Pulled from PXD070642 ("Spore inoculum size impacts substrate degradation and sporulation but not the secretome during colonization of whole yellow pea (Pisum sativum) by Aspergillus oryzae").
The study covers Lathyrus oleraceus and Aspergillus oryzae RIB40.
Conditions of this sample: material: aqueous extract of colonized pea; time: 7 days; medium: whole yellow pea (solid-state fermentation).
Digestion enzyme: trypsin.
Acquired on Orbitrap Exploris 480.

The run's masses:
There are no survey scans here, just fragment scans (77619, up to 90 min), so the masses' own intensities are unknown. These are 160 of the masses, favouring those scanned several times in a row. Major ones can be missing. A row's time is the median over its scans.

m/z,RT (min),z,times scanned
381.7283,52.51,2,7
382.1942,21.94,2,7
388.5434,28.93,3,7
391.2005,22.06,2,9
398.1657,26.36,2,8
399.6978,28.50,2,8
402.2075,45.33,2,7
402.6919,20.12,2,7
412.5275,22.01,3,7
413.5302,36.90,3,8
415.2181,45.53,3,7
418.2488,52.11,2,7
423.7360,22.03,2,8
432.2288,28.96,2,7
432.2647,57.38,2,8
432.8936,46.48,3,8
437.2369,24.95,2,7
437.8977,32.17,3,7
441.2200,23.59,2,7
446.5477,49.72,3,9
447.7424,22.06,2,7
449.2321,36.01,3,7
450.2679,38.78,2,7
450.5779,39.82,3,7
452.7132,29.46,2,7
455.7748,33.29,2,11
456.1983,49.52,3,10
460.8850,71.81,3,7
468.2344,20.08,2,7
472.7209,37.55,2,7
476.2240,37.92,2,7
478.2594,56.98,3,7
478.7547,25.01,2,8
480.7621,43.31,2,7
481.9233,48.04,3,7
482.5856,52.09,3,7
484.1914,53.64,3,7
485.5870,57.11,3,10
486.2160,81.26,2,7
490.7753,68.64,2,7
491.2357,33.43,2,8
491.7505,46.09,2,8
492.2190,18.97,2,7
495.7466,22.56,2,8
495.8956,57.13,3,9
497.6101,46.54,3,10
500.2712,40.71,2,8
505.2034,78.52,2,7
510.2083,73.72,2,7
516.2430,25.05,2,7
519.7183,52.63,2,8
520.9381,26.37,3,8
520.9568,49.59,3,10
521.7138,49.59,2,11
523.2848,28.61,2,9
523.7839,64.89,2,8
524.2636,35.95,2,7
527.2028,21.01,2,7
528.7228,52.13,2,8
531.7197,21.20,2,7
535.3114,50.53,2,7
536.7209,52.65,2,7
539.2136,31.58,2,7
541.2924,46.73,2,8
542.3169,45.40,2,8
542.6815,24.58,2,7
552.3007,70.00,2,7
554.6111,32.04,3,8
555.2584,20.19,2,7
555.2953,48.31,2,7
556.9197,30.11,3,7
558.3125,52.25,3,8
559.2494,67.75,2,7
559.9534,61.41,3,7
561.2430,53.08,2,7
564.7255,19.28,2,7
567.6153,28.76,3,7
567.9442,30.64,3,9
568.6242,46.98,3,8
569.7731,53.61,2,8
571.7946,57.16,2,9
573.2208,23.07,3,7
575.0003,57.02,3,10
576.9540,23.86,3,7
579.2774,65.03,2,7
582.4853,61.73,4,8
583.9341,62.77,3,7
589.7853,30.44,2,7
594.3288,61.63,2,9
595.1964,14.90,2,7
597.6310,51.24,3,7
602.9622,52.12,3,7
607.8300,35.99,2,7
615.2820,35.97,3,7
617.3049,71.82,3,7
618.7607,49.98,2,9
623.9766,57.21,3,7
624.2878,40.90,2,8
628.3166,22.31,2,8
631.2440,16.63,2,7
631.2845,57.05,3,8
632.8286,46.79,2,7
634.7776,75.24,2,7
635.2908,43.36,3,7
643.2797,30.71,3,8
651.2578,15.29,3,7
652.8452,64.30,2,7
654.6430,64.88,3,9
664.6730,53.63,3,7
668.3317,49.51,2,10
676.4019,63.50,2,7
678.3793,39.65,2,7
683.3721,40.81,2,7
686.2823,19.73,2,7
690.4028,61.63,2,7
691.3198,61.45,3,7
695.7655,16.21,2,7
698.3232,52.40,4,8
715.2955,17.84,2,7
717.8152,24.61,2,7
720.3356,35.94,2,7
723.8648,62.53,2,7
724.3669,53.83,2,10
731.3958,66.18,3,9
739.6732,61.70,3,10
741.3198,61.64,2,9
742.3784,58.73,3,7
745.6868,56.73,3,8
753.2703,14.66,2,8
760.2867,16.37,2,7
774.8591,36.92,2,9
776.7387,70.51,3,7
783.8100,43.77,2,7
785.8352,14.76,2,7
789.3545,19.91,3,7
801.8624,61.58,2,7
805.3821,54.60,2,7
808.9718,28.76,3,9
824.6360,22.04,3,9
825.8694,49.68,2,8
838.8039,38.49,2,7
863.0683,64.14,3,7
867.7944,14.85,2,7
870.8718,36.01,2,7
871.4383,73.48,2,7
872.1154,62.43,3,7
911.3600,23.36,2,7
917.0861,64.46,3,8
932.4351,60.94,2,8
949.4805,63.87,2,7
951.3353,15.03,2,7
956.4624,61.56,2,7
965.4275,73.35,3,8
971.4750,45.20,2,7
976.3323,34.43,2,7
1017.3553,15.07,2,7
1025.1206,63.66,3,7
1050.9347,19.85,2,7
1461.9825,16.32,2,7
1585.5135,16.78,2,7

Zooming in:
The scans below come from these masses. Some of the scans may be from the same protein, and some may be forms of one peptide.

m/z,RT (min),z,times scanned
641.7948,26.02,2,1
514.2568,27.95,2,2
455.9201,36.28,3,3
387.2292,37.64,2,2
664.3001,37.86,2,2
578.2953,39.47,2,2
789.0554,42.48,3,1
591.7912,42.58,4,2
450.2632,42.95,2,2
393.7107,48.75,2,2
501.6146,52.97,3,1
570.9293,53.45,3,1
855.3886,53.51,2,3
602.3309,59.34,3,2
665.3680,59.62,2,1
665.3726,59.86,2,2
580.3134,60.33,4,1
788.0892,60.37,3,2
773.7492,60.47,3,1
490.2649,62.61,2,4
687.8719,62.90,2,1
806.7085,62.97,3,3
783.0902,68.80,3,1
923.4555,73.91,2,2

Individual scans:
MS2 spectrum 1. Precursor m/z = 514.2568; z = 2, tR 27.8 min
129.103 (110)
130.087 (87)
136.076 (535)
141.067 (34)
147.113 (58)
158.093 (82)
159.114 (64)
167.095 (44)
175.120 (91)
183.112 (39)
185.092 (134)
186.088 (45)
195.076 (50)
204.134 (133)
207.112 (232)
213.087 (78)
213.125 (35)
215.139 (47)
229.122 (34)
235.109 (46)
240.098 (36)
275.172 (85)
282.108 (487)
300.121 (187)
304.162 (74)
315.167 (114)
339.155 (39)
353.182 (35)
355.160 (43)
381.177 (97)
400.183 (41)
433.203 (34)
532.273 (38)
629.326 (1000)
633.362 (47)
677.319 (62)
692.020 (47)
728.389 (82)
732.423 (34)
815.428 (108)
Likeliest peptide: DPSVPVEER
Assignment confidence: 0.99
From: beta-glucosidase (AO090701000274, Q2U8V9)
Fragment ions:
129.103 (110) ?
130.087 (87) ?
136.076 (535) ?
141.067 (34) ?
147.113 (58) ?
158.093 (82) y_1-NH3
159.114 (64) ?
167.095 (44) ?
175.120 (91) y_1
183.112 (39) ?
185.092 (134) a_2
186.088 (45) ?
195.076 (50) b_2-H2O
204.134 (133) ?
207.112 (232) ?
213.087 (78) b_2
213.125 (35) ?
215.139 (47) ?
229.122 (34) ?
235.109 (46) ?
240.098 (36) ?
275.172 (85) ?
282.108 (487) b_3-H2O
300.121 (187) b_3
304.162 (74) y_2
315.167 (114) y_5(2+)
339.155 (39) ?
353.182 (35) ?
355.160 (43) ?
381.177 (97) b_4-H2O
400.183 (41) ?
433.203 (34) y_3
532.273 (38) y_4
629.326 (1000) y_5
633.362 (47) ?
677.319 (62) ?
692.020 (47) ?
728.389 (82) y_6
732.423 (34) ?
815.428 (108) y_7

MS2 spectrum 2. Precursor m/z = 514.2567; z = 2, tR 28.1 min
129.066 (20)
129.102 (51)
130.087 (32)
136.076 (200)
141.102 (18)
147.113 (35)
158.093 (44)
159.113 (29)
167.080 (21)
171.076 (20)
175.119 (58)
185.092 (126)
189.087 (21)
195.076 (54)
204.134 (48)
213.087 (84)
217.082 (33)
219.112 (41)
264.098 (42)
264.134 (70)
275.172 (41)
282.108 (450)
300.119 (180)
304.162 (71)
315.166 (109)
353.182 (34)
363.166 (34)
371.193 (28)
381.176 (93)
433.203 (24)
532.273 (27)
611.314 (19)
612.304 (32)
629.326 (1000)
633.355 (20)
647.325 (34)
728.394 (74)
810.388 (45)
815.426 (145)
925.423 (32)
Same precursor as scan 1 and at about the same time. Shared peaks include scan 1's y_1, y_2, y_3, y_4, y_5, y_5(2+), y_6 and y_7.
Likeliest peptide: DPSVPVEER
Assignment confidence: 0.99
From: beta-glucosidase (AO090701000274, Q2U8V9)
Fragment ions:
129.066 (20) ?
129.102 (51) ?
130.087 (32) ?
136.076 (200) ?
141.102 (18) ?
147.113 (35) ?
158.093 (44) y_1-NH3
159.113 (29) ?
167.080 (21) ?
171.076 (20) ?
175.119 (58) y_1
185.092 (126) a_2
189.087 (21) ?
195.076 (54) b_2-H2O
204.134 (48) ?
213.087 (84) b_2
217.082 (33) ?
219.112 (41) ?
264.098 (42) ?
264.134 (70) ?
275.172 (41) ?
282.108 (450) b_3-H2O
300.119 (180) b_3
304.162 (71) y_2
315.166 (109) y_5(2+)
353.182 (34) ?
363.166 (34) ?
371.193 (28) ?
381.176 (93) b_4-H2O
433.203 (24) y_3
532.273 (27) y_4
611.314 (19) y_5-H2O
612.304 (32) y_5-NH3
629.326 (1000) y_5
633.355 (20) ?
647.325 (34) ?
728.394 (74) y_6
810.388 (45) ?
815.426 (145) y_7
925.423 (32) ?

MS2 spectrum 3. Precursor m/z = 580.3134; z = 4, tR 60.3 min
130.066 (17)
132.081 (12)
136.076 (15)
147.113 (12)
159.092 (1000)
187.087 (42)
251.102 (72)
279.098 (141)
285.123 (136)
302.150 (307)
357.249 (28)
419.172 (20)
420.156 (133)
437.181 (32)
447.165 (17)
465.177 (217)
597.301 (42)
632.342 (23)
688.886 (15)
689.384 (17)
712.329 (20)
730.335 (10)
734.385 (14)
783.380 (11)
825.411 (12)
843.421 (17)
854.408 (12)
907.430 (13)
Likeliest peptide: ELDRESIVLLENHDNALPLK
Assignment confidence: 0.90
From: beta-glucosidase (AO090701000274, Q2U8V9)
Fragment ions:
130.066 (17) ?
132.081 (12) ?
136.076 (15) ?
147.113 (12) y_1
159.092 (1000) ?
187.087 (42) ?
251.102 (72) ?
279.098 (141) ?
285.123 (136) ?
302.150 (307) ?
357.249 (28) y_3
419.172 (20) ?
420.156 (133) ?
437.181 (32) ?
447.165 (17) ?
465.177 (217) ?
597.301 (42) ?
632.342 (23) y_11(2+)
688.886 (15) y_12(2+)
689.384 (17) y_12(2+) M+1
712.329 (20) b_6-H2O
730.335 (10) b_6
734.385 (14) ?
783.380 (11) ?
825.411 (12) b_7-H2O
843.421 (17) b_7
854.408 (12) ?
907.430 (13) ?

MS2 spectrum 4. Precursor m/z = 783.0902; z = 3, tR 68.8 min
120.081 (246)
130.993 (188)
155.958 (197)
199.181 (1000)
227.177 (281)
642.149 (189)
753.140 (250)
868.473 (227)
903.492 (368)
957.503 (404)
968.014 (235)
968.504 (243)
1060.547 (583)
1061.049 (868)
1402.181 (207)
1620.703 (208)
Likeliest peptide: LIGQEASALGVNHVMGPVVDLAR via the M+1 peak
Assignment confidence: 0.55
Not ruled out: anything else - 0.45
From: beta-glucosidase (AO090701000274, Q2U8V9), if the peptide is right
Fragment ions:
120.081 (246) ?
130.993 (188) ?
155.958 (197) ?
199.181 (1000) a_2
227.177 (281) b_2
642.149 (189) ?
753.140 (250) ?
868.473 (227) ?
903.492 (368) y_18(2+)
957.503 (404) y_9
968.014 (235) y_19(2+)
968.504 (243) ?
1060.547 (583) y_21(2+)
1061.049 (868) y_21(2+) M+1
1402.181 (207) ?
1620.703 (208) ?

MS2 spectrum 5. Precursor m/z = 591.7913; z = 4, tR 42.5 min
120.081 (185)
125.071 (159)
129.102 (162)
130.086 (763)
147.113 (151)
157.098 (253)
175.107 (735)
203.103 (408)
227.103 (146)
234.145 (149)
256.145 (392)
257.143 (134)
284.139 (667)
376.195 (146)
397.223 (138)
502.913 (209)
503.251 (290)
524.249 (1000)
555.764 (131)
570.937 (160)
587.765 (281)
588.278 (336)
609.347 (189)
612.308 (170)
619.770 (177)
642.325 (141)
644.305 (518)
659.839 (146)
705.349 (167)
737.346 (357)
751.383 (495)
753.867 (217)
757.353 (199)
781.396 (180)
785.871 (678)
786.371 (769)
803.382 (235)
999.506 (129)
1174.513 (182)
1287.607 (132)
Likeliest peptide: HFVGFSQPEQGLNTAPVHGGER
Assignment confidence: 0.60
Not ruled out: anything else - 0.40
From: beta-glucosidase (AO090701000274, Q2U8V9), if the peptide is right
Fragment ions:
120.081 (185) imm F
125.071 (159) ?
129.102 (162) ?
130.086 (763) ?
147.113 (151) ?
157.098 (253) ?
175.107 (735) ?
203.103 (408) ?
227.103 (146) ?
234.145 (149) ?
256.145 (392) ?
257.143 (134) a_2
284.139 (667) ?
376.195 (146) y_7(2+)
397.223 (138) ?
502.913 (209) ?
503.251 (290) ?
524.249 (1000) ?
555.764 (131) ?
570.937 (160) ?
587.765 (281) ?
588.278 (336) ?
609.347 (189) ?
612.308 (170) ?
619.770 (177) ?
642.325 (141) ?
644.305 (518) ?
659.839 (146) y_13-NH3(2+)
705.349 (167) ?
737.346 (357) ?
751.383 (495) y_7
753.867 (217) ?
757.353 (199) ?
781.396 (180) y_15(2+)
785.871 (678) ?
786.371 (769) b_7-NH3
803.382 (235) b_7
999.506 (129) ?
1174.513 (182) ?
1287.607 (132) ?

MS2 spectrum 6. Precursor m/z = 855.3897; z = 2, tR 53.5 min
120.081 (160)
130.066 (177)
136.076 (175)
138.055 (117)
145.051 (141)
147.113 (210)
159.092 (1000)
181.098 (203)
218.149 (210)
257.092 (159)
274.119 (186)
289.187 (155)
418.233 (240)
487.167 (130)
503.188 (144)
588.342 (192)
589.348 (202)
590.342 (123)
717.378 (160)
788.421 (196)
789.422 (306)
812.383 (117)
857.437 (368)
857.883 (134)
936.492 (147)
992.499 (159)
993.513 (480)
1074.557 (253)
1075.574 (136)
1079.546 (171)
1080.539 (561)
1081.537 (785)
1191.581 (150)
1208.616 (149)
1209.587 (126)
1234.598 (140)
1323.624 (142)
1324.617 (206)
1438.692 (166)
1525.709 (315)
Likeliest peptide: WSNDQSGFAEAVEAAK
Assignment confidence: 0.99
From: beta-glucosidase (AO090701000274, Q2U8V9)
Fragment ions:
120.081 (160) imm F
130.066 (177) ?
136.076 (175) ?
138.055 (117) ?
145.051 (141) ?
147.113 (210) y_1
159.092 (1000) imm W
181.098 (203) ?
218.149 (210) y_2
257.092 (159) ?
274.119 (186) b_2
289.187 (155) y_3
418.233 (240) y_4
487.167 (130) ?
503.188 (144) b_4
588.342 (192) y_6
589.348 (202) ?
590.342 (123) ?
717.378 (160) y_7
788.421 (196) y_8
789.422 (306) ?
812.383 (117) ?
857.437 (368) ?
857.883 (134) ?
936.492 (147) ?
992.499 (159) y_10
993.513 (480) ?
1074.557 (253) ?
1075.574 (136) ?
1079.546 (171) y_11
1080.539 (561) ?
1081.537 (785) ?
1191.581 (150) ?
1208.616 (149) ?
1209.587 (126) ?
1234.598 (140) ?
1323.624 (142) ?
1324.617 (206) ?
1438.692 (166) ?
1525.709 (315) ?

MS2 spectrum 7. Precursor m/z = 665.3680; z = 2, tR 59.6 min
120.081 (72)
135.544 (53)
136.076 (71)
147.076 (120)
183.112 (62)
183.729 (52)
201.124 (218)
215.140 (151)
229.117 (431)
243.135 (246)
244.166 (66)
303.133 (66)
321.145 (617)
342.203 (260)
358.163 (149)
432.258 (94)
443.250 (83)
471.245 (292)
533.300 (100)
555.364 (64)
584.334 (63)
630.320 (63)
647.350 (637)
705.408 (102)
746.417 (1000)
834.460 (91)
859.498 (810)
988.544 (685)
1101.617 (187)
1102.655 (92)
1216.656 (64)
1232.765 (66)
Likeliest peptide: LDIEIVNTAVSR
Assignment confidence: 0.99
From: beta-glucosidase (AO090701000274, Q2U8V9)
Fragment ions:
120.081 (72) ?
135.544 (53) ?
136.076 (71) ?
147.076 (120) ?
183.112 (62) ?
183.729 (52) ?
201.124 (218) a_2
215.140 (151) internal IE-CO
229.117 (431) b_2
243.135 (246) internal IE
244.166 (66) ?
303.133 (66) ?
321.145 (617) ?
342.203 (260) b_3
358.163 (149) internal DIE
432.258 (94) y_4
443.250 (83) a_4
471.245 (292) b_4
533.300 (100) y_5
555.364 (64) ?
584.334 (63) b_5
630.320 (63) y_6-NH3
647.350 (637) y_6
705.408 (102) ?
746.417 (1000) y_7
834.460 (91) ?
859.498 (810) y_8
988.544 (685) y_9
1101.617 (187) y_10
1102.655 (92) ?
1216.656 (64) y_11
1232.765 (66) ?

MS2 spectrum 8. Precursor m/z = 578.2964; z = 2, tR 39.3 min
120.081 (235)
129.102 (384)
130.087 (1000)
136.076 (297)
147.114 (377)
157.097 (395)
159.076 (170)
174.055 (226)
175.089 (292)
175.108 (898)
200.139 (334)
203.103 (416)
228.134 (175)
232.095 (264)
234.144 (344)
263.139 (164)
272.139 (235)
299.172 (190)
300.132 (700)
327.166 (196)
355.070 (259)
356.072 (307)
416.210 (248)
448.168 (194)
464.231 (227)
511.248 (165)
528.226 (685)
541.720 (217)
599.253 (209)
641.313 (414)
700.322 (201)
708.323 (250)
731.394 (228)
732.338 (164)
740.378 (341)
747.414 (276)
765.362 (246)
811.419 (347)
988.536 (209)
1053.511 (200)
Likeliest peptide: SGSIAVIGPM(+15.99)AH
Assignment confidence: 0.80
Not ruled out: anything else - 0.20
From: beta-glucosidase (AO090701000274, Q2U8V9), if the peptide is right
Fragment ions:
120.081 (235) ?
129.102 (384) ?
130.087 (1000) ?
136.076 (297) ?
147.114 (377) ?
157.097 (395) ?
159.076 (170) ?
174.055 (226) ?
175.089 (292) ?
175.108 (898) ?
200.139 (334) ?
203.103 (416) ?
228.134 (175) ?
232.095 (264) b_3
234.144 (344) ?
263.139 (164) ?
272.139 (235) ?
299.172 (190) ?
300.132 (700) ?
327.166 (196) b_4-H2O
355.070 (259) ?
356.072 (307) ?
416.210 (248) b_5
448.168 (194) ?
464.231 (227) y_5-CH4SO
511.248 (165) ?
528.226 (685) y_5
541.720 (217) ?
599.253 (209) ?
641.313 (414) y_6
700.322 (201) ?
708.323 (250) ?
731.394 (228) ?
732.338 (164) ?
740.378 (341) y_7
747.414 (276) y_8-CH4SO
765.362 (246) ?
811.419 (347) y_8
988.536 (209) ?
1053.511 (200) ?

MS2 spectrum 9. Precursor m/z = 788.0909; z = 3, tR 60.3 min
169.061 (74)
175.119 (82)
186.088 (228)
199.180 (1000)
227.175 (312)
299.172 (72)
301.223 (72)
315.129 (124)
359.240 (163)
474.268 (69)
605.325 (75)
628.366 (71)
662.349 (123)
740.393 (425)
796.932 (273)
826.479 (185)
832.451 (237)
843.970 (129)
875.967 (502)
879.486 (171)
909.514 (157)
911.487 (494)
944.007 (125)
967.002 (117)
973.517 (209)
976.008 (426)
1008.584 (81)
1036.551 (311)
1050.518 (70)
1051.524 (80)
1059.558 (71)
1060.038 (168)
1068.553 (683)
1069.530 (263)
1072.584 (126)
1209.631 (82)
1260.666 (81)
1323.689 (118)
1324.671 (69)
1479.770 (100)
Likeliest peptide: LIGQEASALGVNHVM(+15.99)GPVVDLAR
Assignment confidence: 0.99
From: beta-glucosidase (AO090701000274, Q2U8V9)
Fragment ions:
169.061 (74) ?
175.119 (82) y_1
186.088 (228) internal GQ
199.180 (1000) a_2
227.175 (312) b_2
299.172 (72) internal IGQ
301.223 (72) ?
315.129 (124) internal GQE
359.240 (163) y_3
474.268 (69) y_4
605.325 (75) y_11(2+)
628.366 (71) ?
662.349 (123) y_12(2+)
740.393 (425) y_14(2+)
796.932 (273) y_15(2+)
826.479 (185) y_8
832.451 (237) y_16(2+)
843.970 (129) y_17-CH4SO(2+)
875.967 (502) y_17(2+)
879.486 (171) y_18-CH4SO(2+)
909.514 (157) y_9-CH4SO
911.487 (494) y_18(2+)
944.007 (125) y_19-CH4SO(2+)
967.002 (117) y_19-H2O(2+)
973.517 (209) y_9
976.008 (426) y_19(2+)
1008.584 (81) y_10-CH4SO
1036.551 (311) y_21-CH4SO(2+)
1050.518 (70) ?
1051.524 (80) ?
1059.558 (71) ?
1060.038 (168) y_21-NH3(2+)
1068.553 (683) y_21(2+)
1069.530 (263) ?
1072.584 (126) y_10
1209.631 (82) y_11
1260.666 (81) ?
1323.689 (118) y_12
1324.671 (69) ?
1479.770 (100) y_14

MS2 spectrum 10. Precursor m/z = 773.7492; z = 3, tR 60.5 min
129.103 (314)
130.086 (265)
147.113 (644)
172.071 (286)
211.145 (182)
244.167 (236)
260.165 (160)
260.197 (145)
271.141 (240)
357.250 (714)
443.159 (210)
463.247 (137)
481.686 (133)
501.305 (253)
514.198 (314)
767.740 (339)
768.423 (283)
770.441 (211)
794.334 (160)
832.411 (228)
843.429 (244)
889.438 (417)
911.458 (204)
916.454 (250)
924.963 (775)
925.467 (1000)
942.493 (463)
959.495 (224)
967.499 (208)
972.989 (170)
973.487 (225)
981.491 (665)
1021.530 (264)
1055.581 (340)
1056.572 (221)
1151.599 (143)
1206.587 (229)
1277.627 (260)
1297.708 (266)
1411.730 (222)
Likeliest peptide: ELDRESIVLLENHDNALPLK via the M+1 peak
Assignment confidence: 0.99
From: beta-glucosidase (AO090701000274, Q2U8V9)
Fragment ions:
129.103 (314) y_1-H2O
130.086 (265) y_1-NH3
147.113 (644) y_1
172.071 (286) ?
211.145 (182) internal LP
244.167 (236) ?
260.165 (160) ?
260.197 (145) y_2
271.141 (240) ?
357.250 (714) y_3
443.159 (210) ?
463.247 (137) ?
481.686 (133) ?
501.305 (253) ?
514.198 (314) ?
767.740 (339) parent-NH3(3+)
768.423 (283) ?
770.441 (211) y_7
794.334 (160) ?
832.411 (228) b_14(2+)
843.429 (244) b_7
889.438 (417) b_15(2+)
911.458 (204) ?
916.454 (250) b_16-NH3(2+)
924.963 (775) b_16(2+)
925.467 (1000) b_8-NH3
942.493 (463) b_8
959.495 (224) ?
967.499 (208) ?
972.989 (170) b_17-NH3(2+)
973.487 (225) b_17-NH3(2+) M+1
981.491 (665) b_17(2+)
1021.530 (264) y_9
1055.581 (340) b_9
1056.572 (221) ?
1151.599 (143) ?
1206.587 (229) ?
1277.627 (260) ?
1297.708 (266) b_11
1411.730 (222) b_12

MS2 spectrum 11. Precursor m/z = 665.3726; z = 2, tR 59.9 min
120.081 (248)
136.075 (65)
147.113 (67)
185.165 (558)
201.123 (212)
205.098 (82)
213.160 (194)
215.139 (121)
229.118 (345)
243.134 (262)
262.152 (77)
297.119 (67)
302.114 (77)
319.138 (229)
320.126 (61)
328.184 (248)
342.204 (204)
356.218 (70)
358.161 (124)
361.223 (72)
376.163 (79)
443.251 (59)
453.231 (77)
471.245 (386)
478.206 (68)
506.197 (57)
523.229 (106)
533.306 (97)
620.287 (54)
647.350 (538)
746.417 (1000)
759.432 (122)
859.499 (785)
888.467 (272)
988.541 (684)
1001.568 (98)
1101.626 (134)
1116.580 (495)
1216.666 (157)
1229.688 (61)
The same precursor as scan 7 and at about the same time. The peaks in common include that scan's b_4, y_5, y_6, y_7, y_8, y_9, y_10 and y_11.
Likeliest peptide: LDIEIVNTAVSR
Assignment confidence: 0.99
From: beta-glucosidase (AO090701000274, Q2U8V9)
Fragment ions:
120.081 (248) ?
136.075 (65) ?
147.113 (67) ?
185.165 (558) internal IV-CO
201.123 (212) a_2
205.098 (82) ?
213.160 (194) internal IV
215.139 (121) internal IE-CO
229.118 (345) b_2
243.134 (262) internal IE
262.152 (77) y_2
297.119 (67) ?
302.114 (77) ?
319.138 (229) ?
320.126 (61) ?
328.184 (248) ?
342.204 (204) b_3
356.218 (70) internal IEI
358.161 (124) internal DIE
361.223 (72) y_3
376.163 (79) ?
443.251 (59) a_4
453.231 (77) b_4-H2O
471.245 (386) b_4
478.206 (68) ?
506.197 (57) ?
523.229 (106) ?
533.306 (97) y_5
620.287 (54) ?
647.350 (538) y_6
746.417 (1000) y_7
759.432 (122) ?
859.499 (785) y_8
888.467 (272) ?
988.541 (684) y_9
1001.568 (98) ?
1101.626 (134) y_10
1116.580 (495) ?
1216.666 (157) y_11
1229.688 (61) ?

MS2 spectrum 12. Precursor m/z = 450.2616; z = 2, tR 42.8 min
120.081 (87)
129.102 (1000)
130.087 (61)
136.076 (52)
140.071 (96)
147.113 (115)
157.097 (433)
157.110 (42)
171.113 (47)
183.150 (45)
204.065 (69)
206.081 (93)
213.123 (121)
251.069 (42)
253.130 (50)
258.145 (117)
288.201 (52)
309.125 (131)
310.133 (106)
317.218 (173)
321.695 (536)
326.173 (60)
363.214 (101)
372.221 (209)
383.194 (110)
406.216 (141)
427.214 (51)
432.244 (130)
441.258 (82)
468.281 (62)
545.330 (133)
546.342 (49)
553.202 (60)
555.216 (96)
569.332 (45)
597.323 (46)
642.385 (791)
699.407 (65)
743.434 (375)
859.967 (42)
Likeliest peptide: GVTPLDGIK
Assignment confidence: 0.99
From: beta-glucosidase (AO090701000274, Q2U8V9)
Fragment ions:
120.081 (87) ?
129.102 (1000) a_2
130.087 (61) y_1-NH3
136.076 (52) ?
140.071 (96) ?
147.113 (115) y_1
157.097 (433) b_2
157.110 (42) ?
171.113 (47) internal GI
183.150 (45) ?
204.065 (69) ?
206.081 (93) ?
213.123 (121) ?
251.069 (42) ?
253.130 (50) ?
258.145 (117) b_3
288.201 (52) ?
309.125 (131) ?
310.133 (106) ?
317.218 (173) y_3
321.695 (536) y_6(2+)
326.173 (60) internal PLD
363.214 (101) y_7-H2O(2+)
372.221 (209) y_7(2+)
383.194 (110) internal PLDG
406.216 (141) ?
427.214 (51) ?
432.244 (130) y_4
441.258 (82) parent-H2O(2+)
468.281 (62) b_5
545.330 (133) y_5
546.342 (49) ?
553.202 (60) ?
555.216 (96) ?
569.332 (45) ?
597.323 (46) ?
642.385 (791) y_6
699.407 (65) ?
743.434 (375) y_7
859.967 (42) ?

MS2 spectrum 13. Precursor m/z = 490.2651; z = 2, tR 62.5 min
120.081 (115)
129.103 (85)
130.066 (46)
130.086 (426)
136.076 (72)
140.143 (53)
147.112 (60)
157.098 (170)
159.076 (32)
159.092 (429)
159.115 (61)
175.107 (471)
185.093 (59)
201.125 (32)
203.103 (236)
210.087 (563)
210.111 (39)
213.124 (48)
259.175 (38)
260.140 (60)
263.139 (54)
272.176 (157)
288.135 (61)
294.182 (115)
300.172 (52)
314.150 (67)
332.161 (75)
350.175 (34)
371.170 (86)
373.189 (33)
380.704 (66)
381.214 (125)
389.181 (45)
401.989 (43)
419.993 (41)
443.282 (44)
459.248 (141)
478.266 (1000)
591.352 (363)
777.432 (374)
Likeliest peptide: TTWLPSFK
Assignment confidence: 0.99
From: beta-glucosidase (AO090701000274, Q2U8V9)
Fragment ions:
120.081 (115) imm F
129.103 (85) y_1-H2O
130.066 (46) ?
130.086 (426) y_1-NH3
136.076 (72) ?
140.143 (53) ?
147.112 (60) y_1
157.098 (170) ?
159.076 (32) ?
159.092 (429) imm W
159.115 (61) ?
175.107 (471) a_2
185.093 (59) b_2-H2O
201.125 (32) ?
203.103 (236) b_2
210.087 (563) ?
210.111 (39) ?
213.124 (48) ?
259.175 (38) ?
260.140 (60) internal TW-CO
263.139 (54) ?
272.176 (157) internal WL-CO
288.135 (61) internal TW
294.182 (115) y_2
300.172 (52) internal WL
314.150 (67) internal PSF-H2O
332.161 (75) internal PSF
350.175 (34) ?
371.170 (86) b_3-H2O
373.189 (33) ?
380.704 (66) y_6-NH3(2+)
381.214 (125) y_3
389.181 (45) b_3
401.989 (43) ?
419.993 (41) ?
443.282 (44) ?
459.248 (141) ?
478.266 (1000) y_4
591.352 (363) y_5
777.432 (374) y_6

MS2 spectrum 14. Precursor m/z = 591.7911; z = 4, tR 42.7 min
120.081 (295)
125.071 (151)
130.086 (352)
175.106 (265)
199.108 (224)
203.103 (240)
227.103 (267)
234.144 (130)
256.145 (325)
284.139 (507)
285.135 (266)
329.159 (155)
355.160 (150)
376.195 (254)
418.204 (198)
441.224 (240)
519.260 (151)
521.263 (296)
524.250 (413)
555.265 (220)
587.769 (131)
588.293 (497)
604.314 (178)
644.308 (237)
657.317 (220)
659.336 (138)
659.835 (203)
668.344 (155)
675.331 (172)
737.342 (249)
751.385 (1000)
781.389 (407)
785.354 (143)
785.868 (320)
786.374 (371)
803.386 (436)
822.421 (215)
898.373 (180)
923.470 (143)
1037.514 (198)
Likeliest peptide: HFVGFSQPEQGLNTAPVHGGER
Assignment confidence: 0.99
From: beta-glucosidase (AO090701000274, Q2U8V9)
Fragment ions:
120.081 (295) imm F
125.071 (151) ?
130.086 (352) ?
175.106 (265) ?
199.108 (224) internal PE-CO
203.103 (240) ?
227.103 (267) internal PE
234.144 (130) ?
256.145 (325) ?
284.139 (507) ?
285.135 (266) b_2
329.159 (155) b_6-H2O(2+)
355.160 (150) internal QPE
376.195 (254) y_7(2+)
418.204 (198) y_4
441.224 (240) b_4
519.260 (151) y_10(2+)
521.263 (296) y_15(3+)
524.250 (413) ?
555.265 (220) y_5
587.769 (131) ?
588.293 (497) b_5
604.314 (178) y_12(2+)
644.308 (237) ?
657.317 (220) b_6-H2O
659.336 (138) y_13-H2O(2+)
659.835 (203) y_13-NH3(2+)
668.344 (155) y_13(2+)
675.331 (172) b_6
737.342 (249) ?
751.385 (1000) y_7
781.389 (407) y_15(2+)
785.354 (143) ?
785.868 (320) ?
786.374 (371) ?
803.386 (436) b_7
822.421 (215) y_8
898.373 (180) ?
923.470 (143) y_9
1037.514 (198) y_10

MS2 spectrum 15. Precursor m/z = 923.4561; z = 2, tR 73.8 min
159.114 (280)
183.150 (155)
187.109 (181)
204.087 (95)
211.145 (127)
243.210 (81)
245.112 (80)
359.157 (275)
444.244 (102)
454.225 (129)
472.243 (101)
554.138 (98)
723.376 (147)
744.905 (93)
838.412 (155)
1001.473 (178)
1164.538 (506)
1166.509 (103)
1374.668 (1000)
Likeliest peptide: SVGDLPIYYDYLNSAR
Assignment confidence: 0.90
From: beta-glucosidase (AO090701000274, Q2U8V9)
Fragment ions:
159.114 (280) a_2
183.150 (155) internal LP-CO
187.109 (181) b_2
204.087 (95) ?
211.145 (127) internal LP
243.210 (81) ?
245.112 (80) ?
359.157 (275) b_4
444.244 (102) a_5
454.225 (129) ?
472.243 (101) b_5
554.138 (98) ?
723.376 (147) y_6
744.905 (93) ?
838.412 (155) y_7
1001.473 (178) y_8
1164.538 (506) y_9
1166.509 (103) ?
1374.668 (1000) y_11

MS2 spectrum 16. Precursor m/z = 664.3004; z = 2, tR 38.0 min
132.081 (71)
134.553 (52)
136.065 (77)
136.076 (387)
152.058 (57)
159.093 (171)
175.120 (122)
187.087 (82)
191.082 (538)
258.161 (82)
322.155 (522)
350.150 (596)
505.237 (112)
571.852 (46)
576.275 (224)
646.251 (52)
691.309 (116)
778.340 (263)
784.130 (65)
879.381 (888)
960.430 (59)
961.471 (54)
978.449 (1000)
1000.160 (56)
Likeliest peptide: YWVTSDAGASDR
Assignment confidence: 0.99
From: beta-glucosidase (AO090701000274, Q2U8V9)
Fragment ions:
132.081 (71) ?
134.553 (52) ?
136.065 (77) ?
136.076 (387) imm Y
152.058 (57) ?
159.093 (171) imm W
175.120 (122) y_1
187.087 (82) ?
191.082 (538) ?
258.161 (82) ?
322.155 (522) a_2
350.150 (596) b_2
505.237 (112) y_5
571.852 (46) ?
576.275 (224) y_6
646.251 (52) ?
691.309 (116) y_7
778.340 (263) y_8
784.130 (65) ?
879.381 (888) y_9
960.430 (59) y_10-H2O
961.471 (54) ?
978.449 (1000) y_10
1000.160 (56) ?

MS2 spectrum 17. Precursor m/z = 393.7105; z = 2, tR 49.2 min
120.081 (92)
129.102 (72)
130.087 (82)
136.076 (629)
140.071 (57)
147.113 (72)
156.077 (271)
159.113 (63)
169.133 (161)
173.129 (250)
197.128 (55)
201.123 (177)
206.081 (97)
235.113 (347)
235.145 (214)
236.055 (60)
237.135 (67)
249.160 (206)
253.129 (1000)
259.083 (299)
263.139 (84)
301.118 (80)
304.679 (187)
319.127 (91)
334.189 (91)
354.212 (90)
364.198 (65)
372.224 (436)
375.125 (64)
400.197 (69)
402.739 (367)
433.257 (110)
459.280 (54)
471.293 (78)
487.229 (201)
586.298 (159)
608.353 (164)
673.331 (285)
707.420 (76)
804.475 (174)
Likeliest peptide: LSVSFPH
Assignment confidence: 0.99
From: beta-glucosidase (AO090701000274, Q2U8V9)
Fragment ions:
120.081 (92) imm F
129.102 (72) ?
130.087 (82) ?
136.076 (629) ?
140.071 (57) ?
147.113 (72) ?
156.077 (271) y_1
159.113 (63) ?
169.133 (161) ?
173.129 (250) a_2
197.128 (55) ?
201.123 (177) b_2
206.081 (97) ?
235.113 (347) y_4-H2O(2+)
235.145 (214) ?
236.055 (60) ?
237.135 (67) ?
249.160 (206) ?
253.129 (1000) y_2
259.083 (299) ?
263.139 (84) ?
301.118 (80) ?
304.679 (187) ?
319.127 (91) ?
334.189 (91) ?
354.212 (90) ?
364.198 (65) ?
372.224 (436) ?
375.125 (64) ?
400.197 (69) y_3
402.739 (367) ?
433.257 (110) ?
459.280 (54) ?
471.293 (78) ?
487.229 (201) y_4
586.298 (159) y_5
608.353 (164) ?
673.331 (285) y_6
707.420 (76) ?
804.475 (174) ?

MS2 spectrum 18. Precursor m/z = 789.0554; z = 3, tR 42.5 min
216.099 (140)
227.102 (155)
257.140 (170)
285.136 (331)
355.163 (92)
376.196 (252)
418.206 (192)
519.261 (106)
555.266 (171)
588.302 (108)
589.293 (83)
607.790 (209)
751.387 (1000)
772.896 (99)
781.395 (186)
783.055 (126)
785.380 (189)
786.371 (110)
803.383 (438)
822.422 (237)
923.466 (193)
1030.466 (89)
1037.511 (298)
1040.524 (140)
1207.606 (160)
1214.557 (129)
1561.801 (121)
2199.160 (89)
Likeliest peptide: HFVGFSQPEQGLNTAPVHGGER via the M+1 peak
Assignment confidence: 0.99
From: beta-glucosidase (AO090701000274, Q2U8V9)
Fragment ions:
216.099 (140) internal SQ
227.102 (155) internal PE
257.140 (170) a_2
285.136 (331) b_2
355.163 (92) internal QPE
376.196 (252) y_7(2+)
418.206 (192) y_4
519.261 (106) y_10(2+)
555.266 (171) y_5
588.302 (108) b_5
589.293 (83) ?
607.790 (209) b_11(2+)
751.387 (1000) y_7
772.896 (99) ?
781.395 (186) y_15(2+)
783.055 (126) parent-NH3(3+)
785.380 (189) b_7-H2O
786.371 (110) b_7-NH3
803.383 (438) b_7
822.422 (237) y_8
923.466 (193) y_9
1030.466 (89) ?
1037.511 (298) y_10
1040.524 (140) y_20(2+)
1207.606 (160) y_12
1214.557 (129) b_11
1561.801 (121) y_15
2199.160 (89) ?

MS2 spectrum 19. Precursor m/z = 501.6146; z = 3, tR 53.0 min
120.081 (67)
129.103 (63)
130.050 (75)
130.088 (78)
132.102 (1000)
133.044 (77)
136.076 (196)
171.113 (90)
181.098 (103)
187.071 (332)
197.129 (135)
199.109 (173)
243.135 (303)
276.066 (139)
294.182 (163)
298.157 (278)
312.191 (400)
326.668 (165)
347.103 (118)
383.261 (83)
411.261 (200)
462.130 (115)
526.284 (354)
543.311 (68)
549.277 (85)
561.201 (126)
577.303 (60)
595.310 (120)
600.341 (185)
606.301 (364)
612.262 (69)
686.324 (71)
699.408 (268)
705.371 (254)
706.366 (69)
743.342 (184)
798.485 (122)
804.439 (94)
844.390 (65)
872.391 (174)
Likeliest peptide: KSDVAVVVVGTWSR
Assignment confidence: 0.90
From: beta-glucosidase (AO090701000274, Q2U8V9)
Fragment ions:
120.081 (67) ?
129.103 (63) ?
130.050 (75) ?
130.088 (78) ?
132.102 (1000) ?
133.044 (77) ?
136.076 (196) ?
171.113 (90) ?
181.098 (103) ?
187.071 (332) ?
197.129 (135) ?
199.109 (173) b_2-NH3
243.135 (303) ?
276.066 (139) ?
294.182 (163) ?
298.157 (278) ?
312.191 (400) ?
326.668 (165) ?
347.103 (118) ?
383.261 (83) ?
411.261 (200) ?
462.130 (115) ?
526.284 (354) ?
543.311 (68) ?
549.277 (85) y_4
561.201 (126) ?
577.303 (60) ?
595.310 (120) ?
600.341 (185) b_6
606.301 (364) y_5
612.262 (69) ?
686.324 (71) ?
699.408 (268) b_7
705.371 (254) y_6
706.366 (69) ?
743.342 (184) ?
798.485 (122) ?
804.439 (94) y_7
844.390 (65) ?
872.391 (174) ?

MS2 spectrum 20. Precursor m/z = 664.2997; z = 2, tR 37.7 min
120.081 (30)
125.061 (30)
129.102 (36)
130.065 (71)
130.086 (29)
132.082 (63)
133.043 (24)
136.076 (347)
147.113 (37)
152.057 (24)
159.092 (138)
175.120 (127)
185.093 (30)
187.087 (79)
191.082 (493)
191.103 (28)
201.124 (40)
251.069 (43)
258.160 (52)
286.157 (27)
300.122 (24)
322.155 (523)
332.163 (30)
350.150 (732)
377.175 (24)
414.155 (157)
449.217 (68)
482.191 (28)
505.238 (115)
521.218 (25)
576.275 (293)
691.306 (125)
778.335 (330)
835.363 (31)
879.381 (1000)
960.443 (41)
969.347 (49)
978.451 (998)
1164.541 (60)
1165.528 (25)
Same precursor as scan 16 and at about the same time. The peaks in common include scan 16's b_2, y_1, y_5, y_6, y_7, y_8, y_9 and y_10.
Likeliest peptide: YWVTSDAGASDR
Assignment confidence: 0.99
From: beta-glucosidase (AO090701000274, Q2U8V9)
Fragment ions:
120.081 (30) ?
125.061 (30) ?
129.102 (36) ?
130.065 (71) ?
130.086 (29) ?
132.082 (63) ?
133.043 (24) ?
136.076 (347) imm Y
147.113 (37) ?
152.057 (24) ?
159.092 (138) imm W
175.120 (127) y_1
185.093 (30) ?
187.087 (79) ?
191.082 (493) ?
191.103 (28) ?
201.124 (40) internal VT
251.069 (43) ?
258.160 (52) internal WV-CO
286.157 (27) internal WV
300.122 (24) ?
322.155 (523) a_2
332.163 (30) ?
350.150 (732) b_2
377.175 (24) y_3
414.155 (157) ?
449.217 (68) b_3
482.191 (28) ?
505.238 (115) y_5
521.218 (25) ?
576.275 (293) y_6
691.306 (125) y_7
778.335 (330) y_8
835.363 (31) ?
879.381 (1000) y_9
960.443 (41) y_10-H2O
969.347 (49) ?
978.451 (998) y_10
1164.541 (60) y_11
1165.528 (25) ?

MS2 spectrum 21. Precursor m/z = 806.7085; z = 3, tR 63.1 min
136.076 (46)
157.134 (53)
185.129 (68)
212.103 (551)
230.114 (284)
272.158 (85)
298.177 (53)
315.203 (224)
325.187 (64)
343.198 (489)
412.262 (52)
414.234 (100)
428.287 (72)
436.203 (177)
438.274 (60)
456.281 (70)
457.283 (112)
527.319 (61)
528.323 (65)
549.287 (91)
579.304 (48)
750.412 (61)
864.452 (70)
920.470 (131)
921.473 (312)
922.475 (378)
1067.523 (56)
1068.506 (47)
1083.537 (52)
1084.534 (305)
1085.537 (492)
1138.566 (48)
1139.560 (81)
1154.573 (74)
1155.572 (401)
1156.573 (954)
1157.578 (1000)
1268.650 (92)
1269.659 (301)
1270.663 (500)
Likeliest peptide: VEETYGEDPFLAGEIGYHYTK
Assignment confidence: 0.55
Not ruled out: anything else - 0.45
From: beta-glucosidase (AO090701000274, Q2U8V9), if the peptide is right
Fragment ions:
136.076 (46) imm Y
157.134 (53) ?
185.129 (68) ?
212.103 (551) ?
230.114 (284) ?
272.158 (85) ?
298.177 (53) ?
315.203 (224) ?
325.187 (64) ?
343.198 (489) ?
412.262 (52) ?
414.234 (100) ?
428.287 (72) ?
436.203 (177) ?
438.274 (60) ?
456.281 (70) ?
457.283 (112) ?
527.319 (61) ?
528.323 (65) ?
549.287 (91) ?
579.304 (48) ?
750.412 (61) ?
864.452 (70) ?
920.470 (131) ?
921.473 (312) ?
922.475 (378) ?
1067.523 (56) y_9
1068.506 (47) ?
1083.537 (52) ?
1084.534 (305) ?
1085.537 (492) ?
1138.566 (48) y_10
1139.560 (81) ?
1154.573 (74) ?
1155.572 (401) ?
1156.573 (954) ?
1157.578 (1000) ?
1268.650 (92) ?
1269.659 (301) ?
1270.663 (500) ?

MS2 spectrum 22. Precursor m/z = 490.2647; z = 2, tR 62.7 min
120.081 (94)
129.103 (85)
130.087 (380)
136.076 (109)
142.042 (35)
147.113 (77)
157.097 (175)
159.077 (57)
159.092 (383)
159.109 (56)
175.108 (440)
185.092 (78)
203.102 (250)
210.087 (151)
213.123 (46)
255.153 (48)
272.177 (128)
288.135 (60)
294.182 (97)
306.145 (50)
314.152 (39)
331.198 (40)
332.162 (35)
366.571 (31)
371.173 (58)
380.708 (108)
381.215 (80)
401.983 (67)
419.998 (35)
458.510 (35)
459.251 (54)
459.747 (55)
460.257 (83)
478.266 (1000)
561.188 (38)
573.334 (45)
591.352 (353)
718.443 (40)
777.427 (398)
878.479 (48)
The same precursor as scan 13 and at about the same time. Shared peaks include scan 13's b_2, y_1, y_2, y_3, y_4, y_5 and y_6.
Likeliest peptide: TTWLPSFK
Assignment confidence: 0.99
From: beta-glucosidase (AO090701000274, Q2U8V9)
Fragment ions:
120.081 (94) imm F
129.103 (85) y_1-H2O
130.087 (380) y_1-NH3
136.076 (109) ?
142.042 (35) ?
147.113 (77) y_1
157.097 (175) ?
159.077 (57) ?
159.092 (383) imm W
159.109 (56) ?
175.108 (440) a_2
185.092 (78) b_2-H2O
203.102 (250) b_2
210.087 (151) ?
213.123 (46) ?
255.153 (48) ?
272.177 (128) ?
288.135 (60) internal TW
294.182 (97) y_2
306.145 (50) ?
314.152 (39) internal PSF-H2O
331.198 (40) ?
332.162 (35) internal PSF
366.571 (31) ?
371.173 (58) b_3-H2O
380.708 (108) y_6-NH3(2+)
381.215 (80) y_3
401.983 (67) ?
419.998 (35) ?
458.510 (35) ?
459.251 (54) ?
459.747 (55) ?
460.257 (83) y_4-H2O
478.266 (1000) y_4
561.188 (38) ?
573.334 (45) y_5-H2O
591.352 (353) y_5
718.443 (40) ?
777.427 (398) y_6
878.479 (48) y_7

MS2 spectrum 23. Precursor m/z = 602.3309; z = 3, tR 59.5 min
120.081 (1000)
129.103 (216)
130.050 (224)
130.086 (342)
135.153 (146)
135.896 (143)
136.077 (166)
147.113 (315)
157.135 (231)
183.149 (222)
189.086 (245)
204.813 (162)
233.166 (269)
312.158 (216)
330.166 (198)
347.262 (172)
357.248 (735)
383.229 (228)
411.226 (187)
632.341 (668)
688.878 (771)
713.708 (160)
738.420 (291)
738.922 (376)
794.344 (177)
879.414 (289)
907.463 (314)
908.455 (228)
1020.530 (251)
Compared with scan 3, the neutral mass is about 513.25 Da lighter. The peaks in common include that scan's y_1, y_3, y_11(2+) and y_12(2+). Moved by the same mass: scan 3's b_7 to 330.166 (b_3 here).
Likeliest peptide: ESIVLLENHDNALPLK
Assignment confidence: 0.90
From: beta-glucosidase (AO090701000274, Q2U8V9)
Fragment ions:
120.081 (1000) ?
129.103 (216) y_1-H2O
130.050 (224) ?
130.086 (342) y_1-NH3
135.153 (146) ?
135.896 (143) ?
136.077 (166) ?
147.113 (315) y_1
157.135 (231) ?
183.149 (222) ?
189.086 (245) a_2
204.813 (162) ?
233.166 (269) ?
312.158 (216) b_3-H2O
330.166 (198) b_3
347.262 (172) ?
357.248 (735) y_3
383.229 (228) ?
411.226 (187) b_4-H2O
632.341 (668) y_11(2+)
688.878 (771) y_12(2+)
713.708 (160) ?
738.420 (291) y_13(2+)
738.922 (376) y_13(2+) M+1
794.344 (177) ?
879.414 (289) ?
907.463 (314) ?
908.455 (228) ?
1020.530 (251) ?

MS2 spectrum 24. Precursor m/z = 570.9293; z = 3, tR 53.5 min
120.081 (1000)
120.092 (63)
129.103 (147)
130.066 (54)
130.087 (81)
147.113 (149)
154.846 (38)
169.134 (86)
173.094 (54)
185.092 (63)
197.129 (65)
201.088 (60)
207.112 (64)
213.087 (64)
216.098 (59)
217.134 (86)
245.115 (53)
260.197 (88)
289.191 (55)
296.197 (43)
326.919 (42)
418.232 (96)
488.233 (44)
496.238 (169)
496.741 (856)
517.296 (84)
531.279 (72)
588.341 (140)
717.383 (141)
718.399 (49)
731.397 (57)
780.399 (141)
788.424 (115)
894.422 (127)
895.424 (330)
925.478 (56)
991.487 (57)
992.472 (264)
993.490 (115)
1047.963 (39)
Likeliest peptide: WSNDQSGFAEAVEAAK via the M+1 peak
Assignment confidence: 0.85
Not ruled out: anything else - 0.15
From: beta-glucosidase (AO090701000274, Q2U8V9)
Fragment ions:
120.081 (1000) imm F
120.092 (63) ?
129.103 (147) y_1-H2O
130.066 (54) ?
130.087 (81) y_1-NH3
147.113 (149) y_1
154.846 (38) ?
169.134 (86) ?
173.094 (54) ?
185.092 (63) ?
197.129 (65) ?
201.088 (60) ?
207.112 (64) ?
213.087 (64) ?
216.098 (59) ?
217.134 (86) ?
245.115 (53) ?
260.197 (88) ?
289.191 (55) y_3
296.197 (43) ?
326.919 (42) ?
418.232 (96) y_4
488.233 (44) ?
496.238 (169) ?
496.741 (856) ?
517.296 (84) y_5
531.279 (72) y_11-H2O(2+)
588.341 (140) y_6
717.383 (141) y_7
718.399 (49) ?
731.397 (57) ?
780.399 (141) ?
788.424 (115) y_8
894.422 (127) ?
895.424 (330) ?
925.478 (56) ?
991.487 (57) ?
992.472 (264) ?
993.490 (115) ?
1047.963 (39) ?

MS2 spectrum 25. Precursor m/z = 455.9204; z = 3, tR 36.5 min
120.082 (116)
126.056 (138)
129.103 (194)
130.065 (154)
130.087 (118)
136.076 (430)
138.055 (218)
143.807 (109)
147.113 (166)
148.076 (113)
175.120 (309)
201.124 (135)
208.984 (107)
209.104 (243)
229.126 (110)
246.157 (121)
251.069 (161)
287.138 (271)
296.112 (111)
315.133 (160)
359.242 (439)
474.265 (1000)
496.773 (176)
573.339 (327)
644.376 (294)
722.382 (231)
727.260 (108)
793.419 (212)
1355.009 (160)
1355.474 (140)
Likeliest peptide: LIHTQEAVDLAR
Assignment confidence: 0.99
From: beta-glucosidase (AO090701000274, Q2U8V9)
Fragment ions:
120.082 (116) ?
126.056 (138) ?
129.103 (194) ?
130.065 (154) ?
130.087 (118) ?
136.076 (430) ?
138.055 (218) ?
143.807 (109) ?
147.113 (166) ?
148.076 (113) ?
175.120 (309) y_1
201.124 (135) ?
208.984 (107) ?
209.104 (243) ?
229.126 (110) y_2-NH3
246.157 (121) y_2
251.069 (161) ?
287.138 (271) ?
296.112 (111) ?
315.133 (160) ?
359.242 (439) y_3
474.265 (1000) y_4
496.773 (176) ?
573.339 (327) y_5
644.376 (294) y_6
722.382 (231) b_6
727.260 (108) ?
793.419 (212) b_7
1355.009 (160) ?
1355.474 (140) ?

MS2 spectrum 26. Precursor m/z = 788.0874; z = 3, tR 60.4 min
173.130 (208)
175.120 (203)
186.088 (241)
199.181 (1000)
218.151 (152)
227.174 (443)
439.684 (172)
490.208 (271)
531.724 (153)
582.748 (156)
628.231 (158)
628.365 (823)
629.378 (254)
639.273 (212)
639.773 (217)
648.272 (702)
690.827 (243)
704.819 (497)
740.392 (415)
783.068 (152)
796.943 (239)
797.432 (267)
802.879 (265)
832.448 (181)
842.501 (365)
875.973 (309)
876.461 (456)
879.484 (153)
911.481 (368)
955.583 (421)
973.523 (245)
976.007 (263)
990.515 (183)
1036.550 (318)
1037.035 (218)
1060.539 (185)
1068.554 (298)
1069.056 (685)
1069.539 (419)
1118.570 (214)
The same precursor as scan 9 and at about the same time. The peaks in common include that scan's y_9, y_14(2+), y_15(2+), y_16(2+), y_17(2+), y_18(2+), y_19(2+) and y_21(2+).
Likeliest peptide: LIGQEASALGVNHVM(+15.99)GPVVDLAR
Assignment confidence: 0.90
From: beta-glucosidase (AO090701000274, Q2U8V9)
Fragment ions:
173.130 (208) ?
175.120 (203) y_1
186.088 (241) ?
199.181 (1000) a_2
218.151 (152) ?
227.174 (443) b_2
439.684 (172) ?
490.208 (271) ?
531.724 (153) ?
582.748 (156) ?
628.231 (158) ?
628.365 (823) ?
629.378 (254) ?
639.273 (212) ?
639.773 (217) ?
648.272 (702) ?
690.827 (243) ?
704.819 (497) ?
740.392 (415) y_14(2+)
783.068 (152) ?
796.943 (239) y_15(2+)
797.432 (267) ?
802.879 (265) ?
832.448 (181) y_16(2+)
842.501 (365) ?
875.973 (309) y_17(2+)
876.461 (456) ?
879.484 (153) y_18-CH4SO(2+)
911.481 (368) y_18(2+)
955.583 (421) ?
973.523 (245) y_9
976.007 (263) y_19(2+)
990.515 (183) ?
1036.550 (318) y_21-CH4SO(2+)
1037.035 (218) ?
1060.539 (185) ?
1068.554 (298) y_21(2+)
1069.056 (685) y_21(2+) M+1
1069.539 (419) ?
1118.570 (214) ?

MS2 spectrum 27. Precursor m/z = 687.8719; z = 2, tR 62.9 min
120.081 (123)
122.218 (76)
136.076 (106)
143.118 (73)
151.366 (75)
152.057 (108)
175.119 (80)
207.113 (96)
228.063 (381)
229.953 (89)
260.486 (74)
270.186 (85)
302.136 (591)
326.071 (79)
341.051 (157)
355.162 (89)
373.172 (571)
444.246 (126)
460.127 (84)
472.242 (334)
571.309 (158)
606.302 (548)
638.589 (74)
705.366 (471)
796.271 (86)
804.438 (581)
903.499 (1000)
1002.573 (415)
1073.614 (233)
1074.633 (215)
Relative to scan 19, the neutral mass is about 128.09 Da lighter. Shared peaks include scan 19's y_5, y_6 and y_7. Moved by the same mass: scan 19's b_6 to 472.242 (b_5 here), b_7 to 571.309 (b_6 here).
Likeliest peptide: SDVAVVVVGTWSR
Assignment confidence: 0.99
From: beta-glucosidase (AO090701000274, Q2U8V9)
Fragment ions:
120.081 (123) ?
122.218 (76) ?
136.076 (106) ?
143.118 (73) ?
151.366 (75) ?
152.057 (108) ?
175.119 (80) y_1
207.113 (96) ?
228.063 (381) ?
229.953 (89) ?
260.486 (74) ?
270.186 (85) ?
302.136 (591) b_3
326.071 (79) ?
341.051 (157) ?
355.162 (89) b_4-H2O
373.172 (571) b_4
444.246 (126) a_5
460.127 (84) ?
472.242 (334) b_5
571.309 (158) b_6
606.302 (548) y_5
638.589 (74) ?
705.366 (471) y_6
796.271 (86) ?
804.438 (581) y_7
903.499 (1000) y_8
1002.573 (415) y_9
1073.614 (233) y_10
1074.633 (215) ?

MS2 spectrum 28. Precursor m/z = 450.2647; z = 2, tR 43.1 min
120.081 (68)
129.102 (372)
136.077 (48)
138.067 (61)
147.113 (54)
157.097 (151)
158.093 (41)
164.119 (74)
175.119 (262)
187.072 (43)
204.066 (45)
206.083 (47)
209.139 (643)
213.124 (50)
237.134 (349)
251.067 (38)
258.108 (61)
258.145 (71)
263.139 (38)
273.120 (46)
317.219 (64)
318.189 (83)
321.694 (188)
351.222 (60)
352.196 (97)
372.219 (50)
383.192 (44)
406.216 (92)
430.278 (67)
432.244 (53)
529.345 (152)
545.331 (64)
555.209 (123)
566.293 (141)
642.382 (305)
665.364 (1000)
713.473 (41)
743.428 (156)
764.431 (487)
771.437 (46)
The same precursor as scan 12 and at about the same time. Shared peaks include scan 12's y_1, y_3, y_4, y_5, y_6, y_6(2+), y_7 and y_7(2+).
Likeliest peptide: GVTPLDGIK
Assignment confidence: 0.99
From: beta-glucosidase (AO090701000274, Q2U8V9)
Fragment ions:
120.081 (68) ?
129.102 (372) a_2
136.077 (48) ?
138.067 (61) ?
147.113 (54) y_1
157.097 (151) b_2
158.093 (41) ?
164.119 (74) ?
175.119 (262) ?
187.072 (43) ?
204.066 (45) ?
206.083 (47) ?
209.139 (643) ?
213.124 (50) ?
237.134 (349) ?
251.067 (38) ?
258.108 (61) ?
258.145 (71) b_3
263.139 (38) ?
273.120 (46) ?
317.219 (64) y_3
318.189 (83) ?
321.694 (188) y_6(2+)
351.222 (60) ?
352.196 (97) ?
372.219 (50) y_7(2+)
383.192 (44) internal PLDG
406.216 (92) ?
430.278 (67) ?
432.244 (53) y_4
529.345 (152) ?
545.331 (64) y_5
555.209 (123) ?
566.293 (141) ?
642.382 (305) y_6
665.364 (1000) ?
713.473 (41) ?
743.428 (156) y_7
764.431 (487) ?
771.437 (46) ?

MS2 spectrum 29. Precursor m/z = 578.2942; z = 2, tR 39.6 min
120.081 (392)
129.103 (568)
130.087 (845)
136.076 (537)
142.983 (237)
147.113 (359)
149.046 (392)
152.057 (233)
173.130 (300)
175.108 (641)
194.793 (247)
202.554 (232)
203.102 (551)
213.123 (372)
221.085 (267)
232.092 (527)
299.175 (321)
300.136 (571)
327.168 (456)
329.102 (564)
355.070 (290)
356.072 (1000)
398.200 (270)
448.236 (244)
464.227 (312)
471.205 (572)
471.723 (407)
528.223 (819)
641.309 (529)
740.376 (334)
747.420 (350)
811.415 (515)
Likeliest peptide: SGSIAVIGPM(+15.99)AH
Assignment confidence: 0.95
From: beta-glucosidase (AO090701000274, Q2U8V9)
Fragment ions:
120.081 (392) ?
129.103 (568) ?
130.087 (845) ?
136.076 (537) ?
142.983 (237) ?
147.113 (359) ?
149.046 (392) ?
152.057 (233) ?
173.130 (300) ?
175.108 (641) ?
194.793 (247) ?
202.554 (232) ?
203.102 (551) ?
213.123 (372) ?
221.085 (267) ?
232.092 (527) b_3
299.175 (321) ?
300.136 (571) ?
327.168 (456) b_4-H2O
329.102 (564) ?
355.070 (290) ?
356.072 (1000) ?
398.200 (270) b_5-H2O
448.236 (244) ?
464.227 (312) y_5-CH4SO
471.205 (572) y_4
471.723 (407) ?
528.223 (819) y_5
641.309 (529) y_6
740.376 (334) y_7
747.420 (350) y_8-CH4SO
811.415 (515) y_8

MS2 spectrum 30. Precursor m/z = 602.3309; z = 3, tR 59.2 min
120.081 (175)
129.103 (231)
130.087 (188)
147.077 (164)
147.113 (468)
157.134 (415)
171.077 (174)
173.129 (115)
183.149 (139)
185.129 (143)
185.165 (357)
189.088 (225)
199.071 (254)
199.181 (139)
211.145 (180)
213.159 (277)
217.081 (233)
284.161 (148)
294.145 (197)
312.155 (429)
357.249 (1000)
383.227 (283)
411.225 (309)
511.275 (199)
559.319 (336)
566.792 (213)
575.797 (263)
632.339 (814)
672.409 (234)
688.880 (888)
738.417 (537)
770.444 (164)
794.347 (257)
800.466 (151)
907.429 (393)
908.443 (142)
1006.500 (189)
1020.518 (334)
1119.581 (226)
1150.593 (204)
Same precursor as scan 23 and at about the same time. Shared peaks include scan 23's y_1, y_3, y_11(2+), y_12(2+) and y_13(2+).
Likeliest peptide: ESIVLLENHDNALPLK
Assignment confidence: 0.99
From: beta-glucosidase (AO090701000274, Q2U8V9)
Fragment ions:
120.081 (175) ?
129.103 (231) y_1-H2O
130.087 (188) y_1-NH3
147.077 (164) ?
147.113 (468) y_1
157.134 (415) internal AL-CO
171.077 (174) ?
173.129 (115) ?
183.149 (139) internal LP-CO
185.129 (143) internal AL
185.165 (357) internal IV-CO
189.088 (225) a_2
199.071 (254) b_2-H2O
199.181 (139) ?
211.145 (180) internal LP
213.159 (277) internal IV
217.081 (233) b_2
284.161 (148) ?
294.145 (197) ?
312.155 (429) b_3-H2O
357.249 (1000) y_3
383.227 (283) ?
411.225 (309) b_4-H2O
511.275 (199) y_9(2+)
559.319 (336) y_15(3+)
566.792 (213) b_10-H2O(2+)
575.797 (263) b_10(2+)
632.339 (814) y_11(2+)
672.409 (234) ?
688.880 (888) y_12(2+)
738.417 (537) y_13(2+)
770.444 (164) y_7
794.347 (257) ?
800.466 (151) ?
907.429 (393) ?
908.443 (142) ?
1006.500 (189) ?
1020.518 (334) ?
1119.581 (226) ?
1150.593 (204) ?

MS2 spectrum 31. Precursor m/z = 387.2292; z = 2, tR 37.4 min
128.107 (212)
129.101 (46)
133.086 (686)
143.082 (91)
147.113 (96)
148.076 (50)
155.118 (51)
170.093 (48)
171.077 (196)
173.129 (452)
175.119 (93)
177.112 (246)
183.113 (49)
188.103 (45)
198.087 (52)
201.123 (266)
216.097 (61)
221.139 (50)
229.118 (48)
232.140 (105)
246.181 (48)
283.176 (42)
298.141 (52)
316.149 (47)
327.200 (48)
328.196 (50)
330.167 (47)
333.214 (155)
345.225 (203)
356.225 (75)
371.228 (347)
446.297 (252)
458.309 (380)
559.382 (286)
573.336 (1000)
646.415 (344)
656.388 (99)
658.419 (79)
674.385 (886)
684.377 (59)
Likeliest peptide: VTDLLGR
Assignment confidence: 0.95
From: beta-glucosidase (AO090701000274, Q2U8V9)
Fragment ions:
128.107 (212) ?
129.101 (46) ?
133.086 (686) ?
143.082 (91) ?
147.113 (96) ?
148.076 (50) ?
155.118 (51) ?
170.093 (48) ?
171.077 (196) ?
173.129 (452) a_2
175.119 (93) y_1
177.112 (246) ?
183.113 (49) b_2-H2O
188.103 (45) ?
198.087 (52) ?
201.123 (266) b_2
216.097 (61) ?
221.139 (50) ?
229.118 (48) internal DL
232.140 (105) y_2
246.181 (48) ?
283.176 (42) ?
298.141 (52) b_3-H2O
316.149 (47) b_3
327.200 (48) ?
328.196 (50) y_3-NH3
330.167 (47) internal TDL
333.214 (155) ?
345.225 (203) y_3
356.225 (75) ?
371.228 (347) ?
446.297 (252) ?
458.309 (380) y_4
559.382 (286) ?
573.336 (1000) y_5
646.415 (344) ?
656.388 (99) ?
658.419 (79) ?
674.385 (886) y_6
684.377 (59) ?

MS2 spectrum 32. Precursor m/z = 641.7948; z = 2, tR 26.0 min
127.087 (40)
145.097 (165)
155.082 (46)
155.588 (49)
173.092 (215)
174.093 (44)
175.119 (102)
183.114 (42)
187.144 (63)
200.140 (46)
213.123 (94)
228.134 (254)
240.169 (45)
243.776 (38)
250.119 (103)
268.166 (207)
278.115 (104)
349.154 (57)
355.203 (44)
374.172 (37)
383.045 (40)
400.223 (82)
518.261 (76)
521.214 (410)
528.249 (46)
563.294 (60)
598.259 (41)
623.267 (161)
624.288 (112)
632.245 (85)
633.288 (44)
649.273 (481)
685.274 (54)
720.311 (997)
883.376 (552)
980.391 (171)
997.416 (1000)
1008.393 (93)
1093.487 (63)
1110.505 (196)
Likeliest peptide: ATINYAQGC(+57.02)ER
Assignment confidence: 0.99
From: beta-glucosidase (AO090701000274, Q2U8V9)
Fragment ions:
127.087 (40) ?
145.097 (165) a_2
155.082 (46) b_2-H2O
155.588 (49) ?
173.092 (215) b_2
174.093 (44) b_2 M+1
175.119 (102) y_1
183.114 (42) ?
187.144 (63) ?
200.140 (46) internal IN-CO
213.123 (94) ?
228.134 (254) internal IN
240.169 (45) ?
243.776 (38) ?
250.119 (103) internal NY-CO
268.166 (207) b_3-H2O
278.115 (104) internal NY
349.154 (57) internal NYA
355.203 (44) ?
374.172 (37) ?
383.045 (40) ?
400.223 (82) b_4
518.261 (76) ?
521.214 (410) y_4
528.249 (46) ?
563.294 (60) ?
598.259 (41) ?
623.267 (161) ?
624.288 (112) ?
632.245 (85) y_5-NH3
633.288 (44) parent-NH3(2+)
649.273 (481) y_5
685.274 (54) ?
720.311 (997) y_6
883.376 (552) y_7
980.391 (171) y_8-NH3
997.416 (1000) y_8
1008.393 (93) ?
1093.487 (63) ?
1110.505 (196) y_9

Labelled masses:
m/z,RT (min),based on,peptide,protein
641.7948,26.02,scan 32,ATINYAQGC(+57.02)ER,beta-glucosidase (Q2U8V9)
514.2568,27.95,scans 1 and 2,DPSVPVEER,beta-glucosidase (Q2U8V9)
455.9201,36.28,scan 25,LIHTQEAVDLAR,beta-glucosidase (Q2U8V9)
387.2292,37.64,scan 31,VTDLLGR,beta-glucosidase (Q2U8V9)
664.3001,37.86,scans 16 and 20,YWVTSDAGASDR,beta-glucosidase (Q2U8V9)
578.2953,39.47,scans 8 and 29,SGSIAVIGPM(+15.99)AH,beta-glucosidase (Q2U8V9)
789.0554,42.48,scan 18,HFVGFSQPEQGLNTAPVHGGER via the M+1 peak,beta-glucosidase (Q2U8V9)
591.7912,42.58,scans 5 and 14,HFVGFSQPEQGLNTAPVHGGER,beta-glucosidase (Q2U8V9)
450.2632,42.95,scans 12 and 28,GVTPLDGIK,beta-glucosidase (Q2U8V9)
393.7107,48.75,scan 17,LSVSFPH,beta-glucosidase (Q2U8V9)
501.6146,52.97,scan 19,KSDVAVVVVGTWSR,beta-glucosidase (Q2U8V9)
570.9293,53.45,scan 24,WSNDQSGFAEAVEAAK via the M+1 peak,beta-glucosidase (Q2U8V9)
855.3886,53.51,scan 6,WSNDQSGFAEAVEAAK,beta-glucosidase (Q2U8V9)
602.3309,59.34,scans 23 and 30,ESIVLLENHDNALPLK,beta-glucosidase (Q2U8V9)
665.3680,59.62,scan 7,LDIEIVNTAVSR,beta-glucosidase (Q2U8V9)
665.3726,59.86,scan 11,LDIEIVNTAVSR,beta-glucosidase (Q2U8V9)
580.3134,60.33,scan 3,ELDRESIVLLENHDNALPLK,beta-glucosidase (Q2U8V9)
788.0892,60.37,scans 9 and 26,LIGQEASALGVNHVM(+15.99)GPVVDLAR,beta-glucosidase (Q2U8V9)
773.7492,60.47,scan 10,ELDRESIVLLENHDNALPLK via the M+1 peak,beta-glucosidase (Q2U8V9)
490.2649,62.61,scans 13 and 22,TTWLPSFK,beta-glucosidase (Q2U8V9)
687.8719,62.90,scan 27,SDVAVVVVGTWSR,beta-glucosidase (Q2U8V9)
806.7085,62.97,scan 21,VEETYGEDPFLAGEIGYHYTK (uncertain),"beta-glucosidase (Q2U8V9), if the peptide is right"
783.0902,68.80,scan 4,LIGQEASALGVNHVMGPVVDLAR via the M+1 peak (uncertain),"beta-glucosidase (Q2U8V9), if the peptide is right"
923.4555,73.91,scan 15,SVGDLPIYYDYLNSAR,beta-glucosidase (Q2U8V9)

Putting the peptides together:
- Scans 1, 2, 3, 6, 7, 9, 10, 11, 12, 13, 14, 15, 16, 17, 18, 19, 20, 22, 23, 24, 25, 26, 27, 28, 29, 30, 31 and 32: 18 peptides of beta-glucosidase (AO090701000274, Q2U8V9). These scans cover residues 31-46, 159-181, 221-242, 246-253, 295-306, 356-367, 393-424, 426-437, 454-462, 469-509 and 601-623 of its 779 residues. Scans 4, 5, 8 and 21 may belong here too.